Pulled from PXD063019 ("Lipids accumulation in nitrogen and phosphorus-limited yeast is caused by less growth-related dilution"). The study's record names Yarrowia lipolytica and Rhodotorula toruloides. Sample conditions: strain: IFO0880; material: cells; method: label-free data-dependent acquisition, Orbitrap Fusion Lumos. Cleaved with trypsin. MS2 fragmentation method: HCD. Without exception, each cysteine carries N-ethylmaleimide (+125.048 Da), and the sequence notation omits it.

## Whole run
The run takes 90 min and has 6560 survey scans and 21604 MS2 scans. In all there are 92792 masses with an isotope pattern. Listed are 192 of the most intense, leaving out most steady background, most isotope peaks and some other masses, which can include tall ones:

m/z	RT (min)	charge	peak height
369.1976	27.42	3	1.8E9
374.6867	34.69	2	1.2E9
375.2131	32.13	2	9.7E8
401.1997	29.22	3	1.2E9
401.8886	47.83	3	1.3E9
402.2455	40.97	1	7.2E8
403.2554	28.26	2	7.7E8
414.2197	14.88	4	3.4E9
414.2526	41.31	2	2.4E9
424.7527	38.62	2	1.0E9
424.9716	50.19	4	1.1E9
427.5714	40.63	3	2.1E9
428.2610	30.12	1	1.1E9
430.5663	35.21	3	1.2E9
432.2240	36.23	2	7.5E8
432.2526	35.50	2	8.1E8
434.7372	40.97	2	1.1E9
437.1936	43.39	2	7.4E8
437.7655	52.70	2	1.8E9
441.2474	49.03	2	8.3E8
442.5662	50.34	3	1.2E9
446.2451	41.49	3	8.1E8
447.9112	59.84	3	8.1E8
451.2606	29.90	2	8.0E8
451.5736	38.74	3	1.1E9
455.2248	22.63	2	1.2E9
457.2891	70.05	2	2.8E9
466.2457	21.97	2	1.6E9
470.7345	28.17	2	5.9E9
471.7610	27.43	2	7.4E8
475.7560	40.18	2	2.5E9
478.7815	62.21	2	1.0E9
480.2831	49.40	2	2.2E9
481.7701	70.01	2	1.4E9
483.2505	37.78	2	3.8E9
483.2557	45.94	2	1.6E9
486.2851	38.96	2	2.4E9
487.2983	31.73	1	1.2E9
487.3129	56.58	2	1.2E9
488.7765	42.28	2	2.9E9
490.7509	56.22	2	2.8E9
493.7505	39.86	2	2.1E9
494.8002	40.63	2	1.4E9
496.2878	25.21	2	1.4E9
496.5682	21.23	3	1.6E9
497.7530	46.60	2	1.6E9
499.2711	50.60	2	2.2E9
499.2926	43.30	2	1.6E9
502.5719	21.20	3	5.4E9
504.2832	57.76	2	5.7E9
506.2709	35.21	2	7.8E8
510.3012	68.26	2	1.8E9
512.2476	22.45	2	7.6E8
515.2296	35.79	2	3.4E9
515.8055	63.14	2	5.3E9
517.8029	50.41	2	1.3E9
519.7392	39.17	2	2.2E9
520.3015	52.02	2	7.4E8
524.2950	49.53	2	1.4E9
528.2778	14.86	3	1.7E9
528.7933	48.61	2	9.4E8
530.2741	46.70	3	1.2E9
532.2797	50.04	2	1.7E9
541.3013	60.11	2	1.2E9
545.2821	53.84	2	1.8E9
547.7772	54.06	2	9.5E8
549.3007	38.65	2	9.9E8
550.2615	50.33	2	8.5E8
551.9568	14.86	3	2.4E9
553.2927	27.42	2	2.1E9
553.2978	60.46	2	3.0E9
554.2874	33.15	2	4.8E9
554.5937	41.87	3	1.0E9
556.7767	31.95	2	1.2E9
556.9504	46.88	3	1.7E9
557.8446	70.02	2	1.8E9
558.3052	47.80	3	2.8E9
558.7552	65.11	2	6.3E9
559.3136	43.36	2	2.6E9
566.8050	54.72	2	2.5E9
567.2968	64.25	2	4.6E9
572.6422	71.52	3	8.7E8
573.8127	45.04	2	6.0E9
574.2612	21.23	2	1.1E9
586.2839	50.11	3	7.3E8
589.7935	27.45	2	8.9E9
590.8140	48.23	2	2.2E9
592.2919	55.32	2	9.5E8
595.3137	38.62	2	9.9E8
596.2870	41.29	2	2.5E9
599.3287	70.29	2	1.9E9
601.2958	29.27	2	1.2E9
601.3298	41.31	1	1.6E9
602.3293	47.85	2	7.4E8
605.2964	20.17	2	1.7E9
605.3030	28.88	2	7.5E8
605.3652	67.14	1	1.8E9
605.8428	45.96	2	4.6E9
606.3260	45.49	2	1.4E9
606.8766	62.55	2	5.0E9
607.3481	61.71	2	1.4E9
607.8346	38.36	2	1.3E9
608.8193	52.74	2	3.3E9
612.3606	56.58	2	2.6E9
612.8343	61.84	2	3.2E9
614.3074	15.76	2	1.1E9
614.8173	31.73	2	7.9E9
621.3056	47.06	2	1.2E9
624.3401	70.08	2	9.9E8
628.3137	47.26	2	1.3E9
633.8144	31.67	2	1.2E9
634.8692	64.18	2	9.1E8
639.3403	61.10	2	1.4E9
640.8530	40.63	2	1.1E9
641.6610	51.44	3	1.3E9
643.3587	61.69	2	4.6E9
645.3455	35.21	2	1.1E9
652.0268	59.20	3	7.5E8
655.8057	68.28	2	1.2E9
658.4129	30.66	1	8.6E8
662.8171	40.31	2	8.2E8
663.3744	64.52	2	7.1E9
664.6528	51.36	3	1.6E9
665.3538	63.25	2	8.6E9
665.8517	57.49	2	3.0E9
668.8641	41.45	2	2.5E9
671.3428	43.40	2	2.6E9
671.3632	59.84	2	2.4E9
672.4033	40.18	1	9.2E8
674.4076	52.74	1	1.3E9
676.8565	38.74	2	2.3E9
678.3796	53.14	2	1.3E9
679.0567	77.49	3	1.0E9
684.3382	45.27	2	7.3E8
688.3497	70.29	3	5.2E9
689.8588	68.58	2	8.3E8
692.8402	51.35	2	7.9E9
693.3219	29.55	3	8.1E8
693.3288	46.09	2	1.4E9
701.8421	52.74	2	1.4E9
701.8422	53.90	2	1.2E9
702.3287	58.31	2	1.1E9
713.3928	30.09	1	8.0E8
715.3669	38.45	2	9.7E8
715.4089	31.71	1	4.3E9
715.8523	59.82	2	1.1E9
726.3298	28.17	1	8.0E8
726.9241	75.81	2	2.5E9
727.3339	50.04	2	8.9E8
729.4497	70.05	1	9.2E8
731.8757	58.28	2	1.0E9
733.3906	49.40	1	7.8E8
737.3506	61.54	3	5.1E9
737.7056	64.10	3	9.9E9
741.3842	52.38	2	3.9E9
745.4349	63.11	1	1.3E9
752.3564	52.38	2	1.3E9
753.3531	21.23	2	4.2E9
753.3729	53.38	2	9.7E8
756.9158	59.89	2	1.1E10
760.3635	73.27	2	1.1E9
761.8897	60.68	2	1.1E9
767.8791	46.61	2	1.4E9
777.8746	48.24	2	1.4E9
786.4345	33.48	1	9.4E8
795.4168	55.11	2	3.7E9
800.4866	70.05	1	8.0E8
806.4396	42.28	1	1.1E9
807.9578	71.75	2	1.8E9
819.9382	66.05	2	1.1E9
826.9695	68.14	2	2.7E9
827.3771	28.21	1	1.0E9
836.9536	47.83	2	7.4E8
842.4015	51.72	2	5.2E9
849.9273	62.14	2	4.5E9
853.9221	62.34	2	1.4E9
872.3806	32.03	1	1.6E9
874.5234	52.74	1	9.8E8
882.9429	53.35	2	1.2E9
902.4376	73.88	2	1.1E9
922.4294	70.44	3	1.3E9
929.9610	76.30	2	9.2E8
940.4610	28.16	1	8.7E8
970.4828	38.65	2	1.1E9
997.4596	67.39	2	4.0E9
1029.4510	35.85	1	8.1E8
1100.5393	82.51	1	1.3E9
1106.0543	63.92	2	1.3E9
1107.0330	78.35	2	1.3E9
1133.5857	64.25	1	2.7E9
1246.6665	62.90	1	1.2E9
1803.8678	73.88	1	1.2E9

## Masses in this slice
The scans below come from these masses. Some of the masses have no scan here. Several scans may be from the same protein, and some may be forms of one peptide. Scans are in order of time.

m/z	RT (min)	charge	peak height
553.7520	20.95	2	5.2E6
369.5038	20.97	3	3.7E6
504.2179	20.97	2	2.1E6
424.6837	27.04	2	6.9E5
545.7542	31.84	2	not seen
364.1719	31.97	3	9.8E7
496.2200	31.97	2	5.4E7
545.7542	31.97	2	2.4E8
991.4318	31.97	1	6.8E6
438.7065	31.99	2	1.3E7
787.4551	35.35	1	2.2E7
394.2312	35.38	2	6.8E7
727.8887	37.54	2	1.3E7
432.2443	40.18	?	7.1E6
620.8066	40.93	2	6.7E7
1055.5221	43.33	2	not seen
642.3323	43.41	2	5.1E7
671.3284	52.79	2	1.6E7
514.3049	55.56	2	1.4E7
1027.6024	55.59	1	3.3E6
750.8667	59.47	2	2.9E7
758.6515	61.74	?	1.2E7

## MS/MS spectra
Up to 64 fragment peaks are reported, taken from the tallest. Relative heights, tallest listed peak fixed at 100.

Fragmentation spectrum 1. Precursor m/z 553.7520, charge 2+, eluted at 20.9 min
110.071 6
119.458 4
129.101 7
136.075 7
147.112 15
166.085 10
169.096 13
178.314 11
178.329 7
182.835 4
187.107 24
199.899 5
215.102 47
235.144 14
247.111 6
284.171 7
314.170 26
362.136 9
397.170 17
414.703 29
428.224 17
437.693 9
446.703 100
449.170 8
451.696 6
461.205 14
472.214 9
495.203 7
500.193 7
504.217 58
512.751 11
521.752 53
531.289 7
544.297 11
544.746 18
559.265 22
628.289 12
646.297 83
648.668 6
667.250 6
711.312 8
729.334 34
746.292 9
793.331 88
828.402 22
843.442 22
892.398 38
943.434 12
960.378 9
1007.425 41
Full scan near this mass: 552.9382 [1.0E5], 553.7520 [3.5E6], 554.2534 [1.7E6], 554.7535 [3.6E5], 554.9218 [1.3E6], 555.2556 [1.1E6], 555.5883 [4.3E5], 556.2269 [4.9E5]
Suggested sequence: VDVM[+15.9949]SMSGHK [very strong]
From: cysteine desulfurase (FGENESH: predicted gene_4.213, A0A0K3CHA4)
Fragment ions:
110.071	immonium H
129.101	y(1)-H2O
147.112	y(1)
187.107	a(2)
215.102	b(2)
247.111	int VM[+15.9949]
284.171	y(2)
314.170	b(3)
362.136	int DVM[+15.9949]
397.170	y(7)^2+
414.703	y(8)-CH4SO^2+
428.224	y(4)
437.693	y(8)-H2O^2+
446.703	y(8)^2+
449.170	int DVM[+15.9949]S
461.205	b(4)
472.214	y(9)-CH4SO^2+
504.217	y(9)^2+
521.752	precursor-CH4SO^2+
544.746	precursor-H2O^2+
559.265	y(5)
628.289	y(6)-H2O
646.297	y(6)
729.334	y(7)-CH4SO
793.331	y(7)
828.402	y(8)-CH4SO
892.398	y(8)
1007.425	y(9)

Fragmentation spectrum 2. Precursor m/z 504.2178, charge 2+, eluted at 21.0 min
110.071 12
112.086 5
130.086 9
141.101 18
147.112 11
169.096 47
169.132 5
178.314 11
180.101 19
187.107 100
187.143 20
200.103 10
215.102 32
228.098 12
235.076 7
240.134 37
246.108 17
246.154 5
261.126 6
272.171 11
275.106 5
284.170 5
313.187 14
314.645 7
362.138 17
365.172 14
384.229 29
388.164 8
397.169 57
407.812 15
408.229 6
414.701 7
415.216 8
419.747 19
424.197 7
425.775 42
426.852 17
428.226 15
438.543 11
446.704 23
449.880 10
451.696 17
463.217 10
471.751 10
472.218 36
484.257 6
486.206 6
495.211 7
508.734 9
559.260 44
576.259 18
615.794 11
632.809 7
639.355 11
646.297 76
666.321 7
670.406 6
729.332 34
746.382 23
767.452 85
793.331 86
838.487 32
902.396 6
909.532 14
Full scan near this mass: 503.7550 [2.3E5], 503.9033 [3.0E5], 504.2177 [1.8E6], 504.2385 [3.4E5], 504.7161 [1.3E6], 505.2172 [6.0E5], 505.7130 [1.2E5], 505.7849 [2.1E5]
Against scan 1, the neutral mass is about 99.07 Da lighter. The two peak together, so the shorter may have broken off the longer in the ion source. Shared peaks include scan 1's y(1), y(2), y(4), y(5), y(6), y(7), y(7)^2+ and y(8)^2+. Moved by the same mass: scan 1's b(3) to 215.102 (b(2) here), b(4) to 362.138 (b(3) here).
Suggested sequence: DVM[+15.9949]SMSGHK [very strong]
From: cysteine desulfurase (FGENESH: predicted gene_4.213, A0A0K3CHA4)
Fragment ions:
110.071	immonium H
130.086	y(1)-NH3
147.112	y(1)
187.107	a(2)
215.102	b(2)
284.170	y(2)
314.645	y(6)-H2O^2+
362.138	b(3)
365.172	y(7)-CH4SO^2+
388.164	y(7)-H2O^2+
397.169	y(7)^2+
428.226	y(4)
446.704	y(8)^2+
472.218	precursor-CH4SO^2+
495.211	precursor-H2O^2+
559.260	y(5)
646.297	y(6)
729.332	y(7)-CH4SO
793.331	y(7)

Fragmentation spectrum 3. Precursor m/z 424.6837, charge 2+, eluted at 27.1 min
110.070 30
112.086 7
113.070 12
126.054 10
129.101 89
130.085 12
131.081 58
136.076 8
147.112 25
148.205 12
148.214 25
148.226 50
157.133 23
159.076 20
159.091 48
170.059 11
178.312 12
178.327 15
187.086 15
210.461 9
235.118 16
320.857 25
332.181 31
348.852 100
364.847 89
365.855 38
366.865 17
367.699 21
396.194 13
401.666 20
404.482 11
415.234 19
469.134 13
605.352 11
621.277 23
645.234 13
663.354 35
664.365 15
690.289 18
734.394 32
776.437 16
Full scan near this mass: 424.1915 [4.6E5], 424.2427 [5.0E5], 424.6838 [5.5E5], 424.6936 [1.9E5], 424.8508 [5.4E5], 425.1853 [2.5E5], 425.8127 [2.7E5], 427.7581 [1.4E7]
Suggested sequence: no peptide assigned

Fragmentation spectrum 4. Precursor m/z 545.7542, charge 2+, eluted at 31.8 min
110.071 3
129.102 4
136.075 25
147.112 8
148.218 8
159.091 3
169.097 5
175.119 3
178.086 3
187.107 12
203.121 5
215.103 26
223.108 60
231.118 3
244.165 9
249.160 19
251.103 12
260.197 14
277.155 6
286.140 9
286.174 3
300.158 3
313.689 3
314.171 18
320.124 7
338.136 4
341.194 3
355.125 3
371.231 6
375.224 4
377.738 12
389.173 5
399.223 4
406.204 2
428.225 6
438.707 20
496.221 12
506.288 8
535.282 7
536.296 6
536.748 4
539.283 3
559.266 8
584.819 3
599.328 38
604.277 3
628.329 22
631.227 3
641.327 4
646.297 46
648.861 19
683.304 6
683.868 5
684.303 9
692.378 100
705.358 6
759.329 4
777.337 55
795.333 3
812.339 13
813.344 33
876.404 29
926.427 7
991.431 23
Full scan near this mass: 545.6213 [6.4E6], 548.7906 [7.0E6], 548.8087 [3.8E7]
Against scan 1, the neutral mass is about 16.00 Da lighter. Recurring here: scan 1's b(2), b(3), y(1), y(4), y(5) and y(6). Moved by the same mass, divided by the ion's charge: that scan's y(7) to 777.337, y(7)^2+ to 389.173, y(8) to 876.404, y(8)^2+ to 438.707, y(9) to 991.431.
Suggested sequence: VDVMSMSGHK [very strong]
From: cysteine desulfurase (FGENESH: predicted gene_4.213, A0A0K3CHA4)
Fragment ions:
110.071	immonium H
129.102	y(1)-H2O
147.112	y(1)
187.107	a(2)
215.103	b(2)
286.174	a(3)
314.171	b(3)
341.194	y(3)
389.173	y(7)^2+
428.225	y(4)
438.707	y(8)^2+
496.221	y(9)^2+
536.748	precursor-H2O^2+
559.266	y(5)
646.297	y(6)
759.329	y(7)-H2O
777.337	y(7)
876.404	y(8)
991.431	y(9)

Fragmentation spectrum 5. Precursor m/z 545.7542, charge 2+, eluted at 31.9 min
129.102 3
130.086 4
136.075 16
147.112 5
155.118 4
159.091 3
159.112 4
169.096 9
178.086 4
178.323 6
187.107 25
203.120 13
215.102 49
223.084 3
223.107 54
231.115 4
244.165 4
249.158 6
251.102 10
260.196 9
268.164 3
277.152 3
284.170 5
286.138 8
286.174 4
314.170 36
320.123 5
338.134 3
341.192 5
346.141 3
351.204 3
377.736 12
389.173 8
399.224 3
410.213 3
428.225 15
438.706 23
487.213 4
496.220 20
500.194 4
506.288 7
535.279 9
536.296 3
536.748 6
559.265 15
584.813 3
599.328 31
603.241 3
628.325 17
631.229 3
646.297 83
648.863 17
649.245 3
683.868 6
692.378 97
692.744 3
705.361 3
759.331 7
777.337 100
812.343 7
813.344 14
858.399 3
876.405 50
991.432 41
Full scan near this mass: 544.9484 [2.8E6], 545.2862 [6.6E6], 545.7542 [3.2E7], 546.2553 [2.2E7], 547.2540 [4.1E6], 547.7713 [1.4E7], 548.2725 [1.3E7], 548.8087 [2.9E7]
Same precursor as scan 4 and at about the same time. The peaks in common include that scan's y(5), y(6), y(7), y(7)^2+, y(8), y(8)^2+, y(9) and y(9)^2+.
Suggested sequence: VDVMSMSGHK [very strong]
From: cysteine desulfurase (FGENESH: predicted gene_4.213, A0A0K3CHA4)
Fragment ions:
129.102	y(1)-H2O
130.086	y(1)-NH3
147.112	y(1)
187.107	a(2)
203.120	int VM-CO
215.102	b(2)
231.115	int VM
284.170	y(2)
286.174	a(3)
314.170	b(3)
341.192	y(3)
346.141	int DVM
389.173	y(7)^2+
410.213	y(4)-H2O
428.225	y(4)
438.706	y(8)^2+
487.213	y(9)-H2O^2+
496.220	y(9)^2+
536.748	precursor-H2O^2+
559.265	y(5)
646.297	y(6)
759.331	y(7)-H2O
777.337	y(7)
858.399	y(8)-H2O
876.405	y(8)
991.432	y(9)

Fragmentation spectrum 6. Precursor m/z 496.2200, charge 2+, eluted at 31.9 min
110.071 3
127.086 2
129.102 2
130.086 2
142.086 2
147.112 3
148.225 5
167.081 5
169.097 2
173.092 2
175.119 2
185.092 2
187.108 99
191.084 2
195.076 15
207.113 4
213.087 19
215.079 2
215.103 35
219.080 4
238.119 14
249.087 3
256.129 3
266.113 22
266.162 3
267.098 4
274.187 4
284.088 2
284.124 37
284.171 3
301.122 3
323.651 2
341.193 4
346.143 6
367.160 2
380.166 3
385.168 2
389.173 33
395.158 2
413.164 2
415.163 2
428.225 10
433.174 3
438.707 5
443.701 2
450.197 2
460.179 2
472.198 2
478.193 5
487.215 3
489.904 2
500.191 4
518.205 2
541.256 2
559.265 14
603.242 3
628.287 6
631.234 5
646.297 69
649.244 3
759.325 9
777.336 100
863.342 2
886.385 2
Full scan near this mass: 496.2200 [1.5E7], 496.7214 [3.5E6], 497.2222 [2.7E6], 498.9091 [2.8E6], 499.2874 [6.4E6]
Against scan 2, this peptide measures about 16.00 Da lighter. Shared peaks include that scan's b(2), y(1), y(2), y(4), y(5) and y(6). Shifted by that mass, divided by the ion's charge: scan 2's b(3) to 346.143, y(7) to 777.336, y(7)^2+ to 389.173, y(8)^2+ to 438.707.
Suggested sequence: DVMSMSGHK [very strong]
From: cysteine desulfurase (FGENESH: predicted gene_4.213, A0A0K3CHA4)
Fragment ions:
110.071	immonium H
129.102	y(1)-H2O
130.086	y(1)-NH3
147.112	y(1)
187.108	a(2)
191.084	int MS-CO
215.103	b(2)
219.080	int MS
266.162	y(2)-H2O
284.171	y(2)
323.651	y(6)^2+
341.193	y(3)
346.143	b(3)
380.166	y(7)-H2O^2+
389.173	y(7)^2+
415.163	b(4)-H2O
428.225	y(4)
433.174	b(4)
438.707	y(8)^2+
487.215	precursor-H2O^2+
541.256	y(5)-H2O
559.265	y(5)
628.287	y(6)-H2O
646.297	y(6)
759.325	y(7)-H2O
777.336	y(7)

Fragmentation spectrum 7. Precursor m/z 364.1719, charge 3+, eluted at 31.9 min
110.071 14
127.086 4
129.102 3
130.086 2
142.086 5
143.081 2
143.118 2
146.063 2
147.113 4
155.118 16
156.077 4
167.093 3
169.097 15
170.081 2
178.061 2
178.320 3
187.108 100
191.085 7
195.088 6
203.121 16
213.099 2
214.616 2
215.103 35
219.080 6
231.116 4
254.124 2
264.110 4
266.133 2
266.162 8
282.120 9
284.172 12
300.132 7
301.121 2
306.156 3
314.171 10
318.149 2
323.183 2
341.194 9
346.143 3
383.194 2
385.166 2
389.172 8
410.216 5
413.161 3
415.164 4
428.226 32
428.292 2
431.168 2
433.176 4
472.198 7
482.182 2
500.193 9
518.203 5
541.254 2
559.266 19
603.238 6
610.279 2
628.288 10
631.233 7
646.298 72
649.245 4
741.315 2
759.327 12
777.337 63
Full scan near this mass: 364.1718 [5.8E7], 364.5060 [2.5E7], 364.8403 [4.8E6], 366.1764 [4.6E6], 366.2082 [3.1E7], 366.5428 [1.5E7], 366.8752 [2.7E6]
The same neutral mass as scan 4, in a different charge state and at about the same time. Shared peaks include scan 4's b(3), y(1), y(3), y(4), y(5), y(6), y(7) and y(7)^2+.
Suggested sequence: VDVMSMSGHK [very strong]
From: cysteine desulfurase (FGENESH: predicted gene_4.213, A0A0K3CHA4)
Fragment ions:
110.071	immonium H
129.102	y(1)-H2O
130.086	y(1)-NH3
147.113	y(1)
167.093	int GH-CO
187.108	a(2)
191.085	int MS-CO
195.088	int GH
203.121	int VM-CO
214.616	y(4)^2+
215.103	b(2)
219.080	int MS
231.116	int VM
264.110	int SGH-H2O
266.162	y(2)-H2O
282.120	int SGH
284.172	y(2)
314.171	b(3)
318.149	int VMS
323.183	y(3)-H2O
341.194	y(3)
346.143	int DVM
389.172	y(7)^2+
410.216	y(4)-H2O
413.161	int MSGH
428.226	y(4)
433.176	int DVMS
541.254	y(5)-H2O
559.266	y(5)
628.288	y(6)-H2O
646.298	y(6)
759.327	y(7)-H2O
777.337	y(7)

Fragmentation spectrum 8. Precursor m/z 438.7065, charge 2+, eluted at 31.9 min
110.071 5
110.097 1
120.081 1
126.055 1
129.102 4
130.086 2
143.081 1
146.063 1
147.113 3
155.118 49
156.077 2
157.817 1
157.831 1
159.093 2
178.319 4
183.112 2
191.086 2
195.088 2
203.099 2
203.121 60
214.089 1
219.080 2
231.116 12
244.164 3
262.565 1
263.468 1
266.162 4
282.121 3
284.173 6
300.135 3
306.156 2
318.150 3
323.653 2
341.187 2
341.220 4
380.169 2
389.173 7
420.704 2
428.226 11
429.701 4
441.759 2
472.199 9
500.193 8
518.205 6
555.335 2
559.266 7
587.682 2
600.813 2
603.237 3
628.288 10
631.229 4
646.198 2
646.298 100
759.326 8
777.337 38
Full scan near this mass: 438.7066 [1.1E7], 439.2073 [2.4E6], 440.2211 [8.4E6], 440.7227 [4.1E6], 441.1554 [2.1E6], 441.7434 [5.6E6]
Compared with scan 6, this peptide measures about 115.03 Da lighter. The two peak together, so the shorter may have broken off the longer in the ion source. Recurring here: scan 6's y(1), y(2), y(4), y(5), y(6), y(6)^2+, y(7) and y(7)^2+. Moved by the same mass: that scan's b(3) to 231.116 (b(2) here), b(4) to 318.150 (b(3) here).
Suggested sequence: VMSMSGHK [very strong]
From: cysteine desulfurase (FGENESH: predicted gene_4.213, A0A0K3CHA4)
Fragment ions:
110.071	immonium H
129.102	y(1)-H2O
130.086	y(1)-NH3
147.113	y(1)
191.086	int MS-CO
195.088	int GH
203.121	a(2)
219.080	int MS
231.116	b(2)
266.162	y(2)-H2O
282.121	int SGH
284.173	y(2)
300.135	b(3)-H2O
318.150	b(3)
323.653	y(6)^2+
380.169	y(7)-H2O^2+
389.173	y(7)^2+
428.226	y(4)
429.701	precursor-H2O^2+
559.266	y(5)
628.288	y(6)-H2O
646.298	y(6)
759.326	y(7)-H2O
777.337	y(7)

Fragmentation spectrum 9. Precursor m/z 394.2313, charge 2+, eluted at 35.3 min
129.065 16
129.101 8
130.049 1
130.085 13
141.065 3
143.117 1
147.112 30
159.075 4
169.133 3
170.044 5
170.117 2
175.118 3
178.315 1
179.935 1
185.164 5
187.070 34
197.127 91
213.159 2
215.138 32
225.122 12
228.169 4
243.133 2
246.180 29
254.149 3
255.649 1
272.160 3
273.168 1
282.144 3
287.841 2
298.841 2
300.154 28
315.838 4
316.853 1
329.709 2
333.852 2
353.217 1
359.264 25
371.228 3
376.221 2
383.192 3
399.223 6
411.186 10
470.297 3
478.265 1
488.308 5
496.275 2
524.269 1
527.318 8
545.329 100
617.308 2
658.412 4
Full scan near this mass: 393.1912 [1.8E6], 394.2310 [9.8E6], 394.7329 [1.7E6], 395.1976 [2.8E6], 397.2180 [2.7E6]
Suggested sequence: EIGEIVK [strong]
From: cysteine desulfurase (FGENESH: predicted gene_4.213, A0A0K3CHA4)
Fragment ions:
129.101	y(1)-H2O
130.085	y(1)-NH3
147.112	y(1)
159.075	int GE-CO
185.164	int IV-CO
187.070	int GE
213.159	int IV
215.138	a(2)
225.122	b(2)-H2O
228.169	y(2)-H2O
243.133	b(2)
246.180	y(2)
272.160	a(3)
273.168	y(5)^2+
282.144	b(3)-H2O
300.154	b(3)
329.709	y(6)^2+
359.264	y(3)
399.223	int GEIV
411.186	b(4)-H2O
470.297	y(4)-H2O
488.308	y(4)
524.269	b(5)-H2O
527.318	y(5)-H2O
545.329	y(5)
658.412	y(6)

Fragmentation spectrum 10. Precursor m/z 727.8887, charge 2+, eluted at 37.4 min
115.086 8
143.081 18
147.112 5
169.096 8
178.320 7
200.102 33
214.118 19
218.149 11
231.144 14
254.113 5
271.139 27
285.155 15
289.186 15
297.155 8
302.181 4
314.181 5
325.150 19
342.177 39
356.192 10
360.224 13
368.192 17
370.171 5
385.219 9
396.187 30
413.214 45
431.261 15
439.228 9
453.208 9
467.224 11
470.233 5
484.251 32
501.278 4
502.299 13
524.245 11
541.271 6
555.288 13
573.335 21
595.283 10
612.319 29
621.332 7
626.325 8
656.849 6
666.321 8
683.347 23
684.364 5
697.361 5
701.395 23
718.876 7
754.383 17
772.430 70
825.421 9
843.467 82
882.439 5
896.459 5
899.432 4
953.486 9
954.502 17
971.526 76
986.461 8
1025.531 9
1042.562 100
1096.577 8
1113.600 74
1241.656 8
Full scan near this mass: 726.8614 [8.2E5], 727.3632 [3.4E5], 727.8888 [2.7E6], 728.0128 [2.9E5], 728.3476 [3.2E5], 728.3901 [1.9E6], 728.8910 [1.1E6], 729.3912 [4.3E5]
Suggested sequence: AAAQAAQAAQAAAAAAK [very strong]
From: BY PROTMAP: gi|472587178|gb|EMS24677.1| F-box and WD-40 domain protein 1/11 [Rhodosporidium toruloides NP11] gi|647394634|emb|CDR35867.1| RHTO0S01e08966g1_1 [Rhodosporidium toruloides] (FGENESH: predicted gene_2.481, A0A0K3CE46)
Fragment ions:
115.086	a(2)
143.081	b(2)
147.112	y(1)
200.102	int AQ
214.118	b(3)
218.149	y(2)
271.139	int AAQ
285.155	int AAAA
289.186	y(3)
314.181	a(4)
325.150	b(4)-NH3
342.177	b(4)
360.224	y(4)
385.219	a(5)
396.187	b(5)-NH3
413.214	b(5)
431.261	y(5)
467.224	b(6)-NH3
484.251	b(6)
502.299	y(6)
573.335	y(7)
595.283	b(7)-NH3
621.332	y(14)^2+
656.849	y(15)^2+
666.321	b(8)-NH3
683.347	b(8)
684.364	y(8)-NH3
701.395	y(8)
718.876	precursor-H2O^2+
754.383	b(9)
772.430	y(9)
843.467	y(10)
882.439	b(10)
953.486	b(11)
954.502	y(11)-NH3
971.526	y(11)
1025.531	y(12)-NH3
1042.562	y(12)
1096.577	y(13)-NH3
1113.600	y(13)
1241.656	y(14)

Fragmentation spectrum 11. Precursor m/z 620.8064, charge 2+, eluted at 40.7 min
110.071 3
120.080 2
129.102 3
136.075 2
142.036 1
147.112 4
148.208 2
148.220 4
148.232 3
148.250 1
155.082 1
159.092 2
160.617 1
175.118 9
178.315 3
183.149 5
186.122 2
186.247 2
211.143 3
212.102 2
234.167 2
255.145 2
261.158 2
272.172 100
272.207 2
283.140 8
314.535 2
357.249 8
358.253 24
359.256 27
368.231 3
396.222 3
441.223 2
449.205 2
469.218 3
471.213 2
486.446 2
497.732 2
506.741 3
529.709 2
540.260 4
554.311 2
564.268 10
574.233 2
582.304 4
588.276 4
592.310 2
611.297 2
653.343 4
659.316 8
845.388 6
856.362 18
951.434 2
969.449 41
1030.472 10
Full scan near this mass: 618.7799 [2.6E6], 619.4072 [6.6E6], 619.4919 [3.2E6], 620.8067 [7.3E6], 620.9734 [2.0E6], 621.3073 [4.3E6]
Suggested sequence: LPGGAWAGGSDPR [very strong]
From: Lincomycin-condensing protein lmbA (FGENESH: predicted gene_12.279, A0A0K3CMQ4)
Fragment ions:
155.082	int PG
159.092	immonium W
175.118	y(1)
183.149	a(2)
211.143	b(2)
212.102	int PGG
255.145	y(2)-NH3
272.172	y(2)
283.140	int PGGA
368.231	a(5)
396.222	b(5)
469.218	int PGGAW
506.741	y(11)-H2O^2+
540.260	int PGGAWA
554.311	a(6)
564.268	y(12)^2+
582.304	b(6)
588.276	y(6)
653.343	b(7)
659.316	y(7)
845.388	y(8)
951.434	b(11)-H2O
969.449	b(11)
1030.472	y(11)

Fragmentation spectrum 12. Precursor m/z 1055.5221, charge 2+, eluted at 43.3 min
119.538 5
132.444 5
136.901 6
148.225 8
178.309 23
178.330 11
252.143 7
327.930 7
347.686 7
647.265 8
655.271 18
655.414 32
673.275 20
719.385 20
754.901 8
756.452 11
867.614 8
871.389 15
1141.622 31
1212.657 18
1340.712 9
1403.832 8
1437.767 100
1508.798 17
Suggested sequence: ASEGEQAPQAGQQ[+0.9840]ATPAQVLK [weak]; alternatively ASEGEQAPQAGQ[+0.9840]QATPAQVLK [weak]
Too few site-determining ions to place the modification firmly.
From: RHTO0S04e00188g1_1 (RHTO0S_04e00188g, A0A061AN85)
Fragment ions (first sequence):
655.271	b(7)-H2O
655.414	y(6)
673.275	b(7)
719.385	y(14)^2+
754.901	y(15)^2+
756.452	y(7)
1141.622	y(11)
1212.657	y(12)
1340.712	y(13)
1437.767	y(14)
1508.798	y(15)

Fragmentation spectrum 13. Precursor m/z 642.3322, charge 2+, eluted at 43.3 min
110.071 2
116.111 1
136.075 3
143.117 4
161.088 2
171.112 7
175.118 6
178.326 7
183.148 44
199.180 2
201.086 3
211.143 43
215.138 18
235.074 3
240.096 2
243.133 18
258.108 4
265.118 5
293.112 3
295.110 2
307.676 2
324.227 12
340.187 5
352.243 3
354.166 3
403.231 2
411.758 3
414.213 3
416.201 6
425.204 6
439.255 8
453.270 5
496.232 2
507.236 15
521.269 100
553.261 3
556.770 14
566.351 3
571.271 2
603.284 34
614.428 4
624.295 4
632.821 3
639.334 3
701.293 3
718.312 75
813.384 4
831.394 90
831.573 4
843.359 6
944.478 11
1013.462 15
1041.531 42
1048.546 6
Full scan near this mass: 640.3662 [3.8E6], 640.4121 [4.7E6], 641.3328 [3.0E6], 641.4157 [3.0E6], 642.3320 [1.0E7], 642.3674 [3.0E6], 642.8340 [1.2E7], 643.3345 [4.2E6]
Suggested sequence: LEPIIN[+0.9840]GGGQER [very strong]
From: cysteine desulfurase (FGENESH: predicted gene_4.213, A0A0K3CHA4)
Fragment ions:
175.118	y(1)
183.148	int PI-CO
211.143	int PI
215.138	a(2)
240.096	int QE-H2O
243.133	b(2)
258.108	int QE
324.227	int PII
340.187	b(3)
414.213	y(3)-H2O
416.201	y(8)^2+
439.255	int PIIN[+0.9840]
453.270	b(4)
521.269	y(10)^2+
566.351	b(5)
603.284	y(6)
718.312	y(7)
813.384	y(8)-H2O
831.394	y(8)
944.478	y(9)
1041.531	y(10)

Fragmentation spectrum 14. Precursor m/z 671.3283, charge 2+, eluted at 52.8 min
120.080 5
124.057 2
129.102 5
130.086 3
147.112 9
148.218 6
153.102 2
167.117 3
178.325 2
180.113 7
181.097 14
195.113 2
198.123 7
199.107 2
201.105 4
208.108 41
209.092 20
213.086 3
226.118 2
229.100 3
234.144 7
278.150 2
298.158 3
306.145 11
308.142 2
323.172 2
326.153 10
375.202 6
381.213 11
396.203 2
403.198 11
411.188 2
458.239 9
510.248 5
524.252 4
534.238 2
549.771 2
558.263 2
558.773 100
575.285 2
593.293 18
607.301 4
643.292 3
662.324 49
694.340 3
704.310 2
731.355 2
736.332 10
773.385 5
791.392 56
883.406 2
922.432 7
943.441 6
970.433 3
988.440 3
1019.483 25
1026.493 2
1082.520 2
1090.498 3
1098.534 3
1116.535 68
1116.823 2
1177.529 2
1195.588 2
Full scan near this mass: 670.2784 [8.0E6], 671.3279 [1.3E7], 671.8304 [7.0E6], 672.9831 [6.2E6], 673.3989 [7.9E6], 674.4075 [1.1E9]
Suggested sequence: QPPPMPTPDFSK [very strong]
From: BY PROTMAP: gi|472582302|gb|EMS19994.1| DNA replication complex GINS protein SLD5 [Rhodosporidium toruloides NP11] gi|647400207|emb|CDR45492.1| RHTO0S11e00782g1_1 [Rhodosporidium toruloides] (FGENESH: predicted gene_3.26, A0A0K3C7L8)
Fragment ions:
120.080	immonium F
129.102	y(1)-H2O
130.086	y(1)-NH3
147.112	y(1)
167.117	int PP-CO
181.097	int PT-H2O
195.113	int PP
198.123	a(2)
199.107	int PT
201.105	int PM-CO
208.108	b(2)-H2O
209.092	b(2)-NH3
213.086	int PD
226.118	b(2)
229.100	int PM
234.144	y(2)
306.145	b(3)-NH3
323.172	b(3)
326.153	int PPM
381.213	y(3)
396.203	y(7)^2+
403.198	b(4)-NH3
411.188	int PTPD
510.248	y(9)^2+
524.252	int PPMPT
534.238	b(5)-NH3
549.771	y(10)-H2O^2+
558.773	y(10)^2+
575.285	y(5)-H2O
593.293	y(5)
607.301	y(11)^2+
662.324	precursor-H2O^2+
694.340	y(6)
731.355	b(7)-H2O
773.385	y(7)-H2O
791.392	y(7)
922.432	y(8)
943.441	b(9)-H2O
1019.483	y(9)
1090.498	b(10)-H2O
1098.534	y(10)-H2O
1116.535	y(10)
1177.529	b(11)-H2O
1195.588	y(11)-H2O

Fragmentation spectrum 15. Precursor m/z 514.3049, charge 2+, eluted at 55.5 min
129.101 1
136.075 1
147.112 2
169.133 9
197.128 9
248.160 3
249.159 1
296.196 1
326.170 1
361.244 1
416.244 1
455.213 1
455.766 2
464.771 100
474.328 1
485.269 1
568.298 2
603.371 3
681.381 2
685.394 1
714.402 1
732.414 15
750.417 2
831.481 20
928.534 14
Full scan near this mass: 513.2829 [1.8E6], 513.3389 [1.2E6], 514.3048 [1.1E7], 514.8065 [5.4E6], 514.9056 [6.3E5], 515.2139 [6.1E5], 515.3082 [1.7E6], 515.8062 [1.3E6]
Suggested sequence: VPVEELLTK [very strong]
From: Lincomycin-condensing protein lmbA (FGENESH: predicted gene_12.279, A0A0K3CMQ4)
Fragment ions:
129.101	y(1)-H2O
147.112	y(1)
169.133	a(2)
197.128	b(2)
248.160	y(2)
296.196	b(3)
326.170	int PVE
361.244	y(3)
416.244	y(7)^2+
455.213	int PVEE
455.766	y(8)-H2O^2+
464.771	y(8)^2+
474.328	y(4)
568.298	int PVEEL
603.371	y(5)
681.381	int PVEELL
714.402	y(6)-H2O
732.414	y(6)
831.481	y(7)
928.534	y(8)

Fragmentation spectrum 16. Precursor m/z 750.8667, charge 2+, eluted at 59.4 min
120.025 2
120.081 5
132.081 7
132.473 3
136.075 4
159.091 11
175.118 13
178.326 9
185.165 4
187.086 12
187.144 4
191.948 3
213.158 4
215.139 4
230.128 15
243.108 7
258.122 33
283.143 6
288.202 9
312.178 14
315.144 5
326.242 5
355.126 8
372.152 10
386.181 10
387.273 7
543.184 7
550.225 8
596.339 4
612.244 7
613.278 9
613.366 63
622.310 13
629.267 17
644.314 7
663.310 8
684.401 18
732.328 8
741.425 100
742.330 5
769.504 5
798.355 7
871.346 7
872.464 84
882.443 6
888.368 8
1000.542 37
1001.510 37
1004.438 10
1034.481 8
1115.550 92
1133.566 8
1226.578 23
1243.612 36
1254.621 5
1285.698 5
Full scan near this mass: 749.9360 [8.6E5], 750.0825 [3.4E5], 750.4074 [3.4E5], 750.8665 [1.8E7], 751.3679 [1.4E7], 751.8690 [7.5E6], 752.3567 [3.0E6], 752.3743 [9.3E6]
Suggested sequence: AWQNEMGAPEVLR [very strong]
From: BY PROTMAP: gi|472582302|gb|EMS19994.1| DNA replication complex GINS protein SLD5 [Rhodosporidium toruloides NP11] gi|647400207|emb|CDR45492.1| RHTO0S11e00782g1_1 [Rhodosporidium toruloides] (FGENESH: predicted gene_3.26, A0A0K3C7L8)
Fragment ions:
159.091	immonium W
175.118	y(1)
185.165	int VL-CO
213.158	int VL
230.128	a(2)
243.108	int QN
258.122	b(2)
288.202	y(2)
315.144	int WQ
372.152	int QNE
386.181	b(3)
387.273	y(3)
596.339	y(5)-NH3
612.244	b(5)-NH3
613.366	y(5)
622.310	y(11)^2+
629.267	b(5)
684.401	y(6)
741.425	y(7)
871.346	b(8)-NH3
872.464	y(8)
888.368	b(8)
1001.510	y(9)
1115.550	y(10)
1226.578	y(11)-NH3
1243.612	y(11)

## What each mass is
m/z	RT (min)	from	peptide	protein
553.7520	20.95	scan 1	VDVM[+15.9949]SMSGHK	cysteine desulfurase (A0A0K3CHA4)
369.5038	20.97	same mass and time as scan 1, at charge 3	VDVM[+15.9949]SMSGHK	cysteine desulfurase (A0A0K3CHA4)
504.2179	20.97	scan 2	DVM[+15.9949]SMSGHK	cysteine desulfurase (A0A0K3CHA4)
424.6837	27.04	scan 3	not assigned	-
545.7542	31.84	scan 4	VDVMSMSGHK	cysteine desulfurase (A0A0K3CHA4)
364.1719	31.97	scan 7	VDVMSMSGHK	cysteine desulfurase (A0A0K3CHA4)
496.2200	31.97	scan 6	DVMSMSGHK	cysteine desulfurase (A0A0K3CHA4)
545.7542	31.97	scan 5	VDVMSMSGHK	cysteine desulfurase (A0A0K3CHA4)
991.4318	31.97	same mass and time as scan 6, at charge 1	DVMSMSGHK	cysteine desulfurase (A0A0K3CHA4)
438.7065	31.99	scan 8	VMSMSGHK	cysteine desulfurase (A0A0K3CHA4)
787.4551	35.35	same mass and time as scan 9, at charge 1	EIGEIVK	cysteine desulfurase (A0A0K3CHA4)
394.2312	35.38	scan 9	EIGEIVK	cysteine desulfurase (A0A0K3CHA4)
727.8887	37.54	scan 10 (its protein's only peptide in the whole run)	AAAQAAQAAQAAAAAAK	BY PROTMAP: gi|472587178|gb|EMS24677.1| F-box and WD-40 domain protein 1/11 [Rhodosporidium toruloides NP11] gi|647394634|emb|CDR35867.1| RHTO0S01e08966g1_1 [Rhodosporidium toruloides] (A0A0K3CE46) (rests on one peptide)
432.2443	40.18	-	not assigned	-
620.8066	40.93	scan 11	LPGGAWAGGSDPR	Lincomycin-condensing protein lmbA (A0A0K3CMQ4)
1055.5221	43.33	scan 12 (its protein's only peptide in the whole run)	ASEGEQAPQAGQQ[+0.9840]ATPAQVLK (site uncertain)	RHTO0S04e00188g1_1 (A0A061AN85) (rests on one peptide)
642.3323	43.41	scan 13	LEPIIN[+0.9840]GGGQER	cysteine desulfurase (A0A0K3CHA4)
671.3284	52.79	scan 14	QPPPMPTPDFSK	BY PROTMAP: gi|472582302|gb|EMS19994.1| DNA replication complex GINS protein SLD5 [Rhodosporidium toruloides NP11] gi|647400207|emb|CDR45492.1| RHTO0S11e00782g1_1 [Rhodosporidium toruloides] (A0A0K3C7L8)
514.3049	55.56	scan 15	VPVEELLTK	Lincomycin-condensing protein lmbA (A0A0K3CMQ4)
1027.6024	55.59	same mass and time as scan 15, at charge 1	VPVEELLTK	Lincomycin-condensing protein lmbA (A0A0K3CMQ4)
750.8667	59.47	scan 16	AWQNEMGAPEVLR	BY PROTMAP: gi|472582302|gb|EMS19994.1| DNA replication complex GINS protein SLD5 [Rhodosporidium toruloides NP11] gi|647400207|emb|CDR45492.1| RHTO0S11e00782g1_1 [Rhodosporidium toruloides] (A0A0K3C7L8)
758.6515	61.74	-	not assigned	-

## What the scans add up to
- Scans 1, 2, 4, 5, 6, 7, 8, 9 and 13: 5 peptides of cysteine desulfurase (FGENESH: predicted gene_4.213, A0A0K3CHA4). These scans cover residues 284-290, 317-326 and 346-357 of its 524 residues.
- Scans 11 and 15: 2 peptides of Lincomycin-condensing protein lmbA (FGENESH: predicted gene_12.279, A0A0K3CMQ4). These scans cover residues 350-358 and 566-578 of its 587 residues.
- Scans 14 and 16: 2 peptides of BY PROTMAP: gi|472582302|gb|EMS19994.1| DNA replication complex GINS protein SLD5 [Rhodosporidium toruloides NP11] gi|647400207|emb|CDR45492.1| RHTO0S11e00782g1_1 [Rhodosporidium toruloides] (FGENESH: predicted gene_3.26, A0A0K3C7L8). These scans cover residues 116-128 and 241-252 of its 300 residues.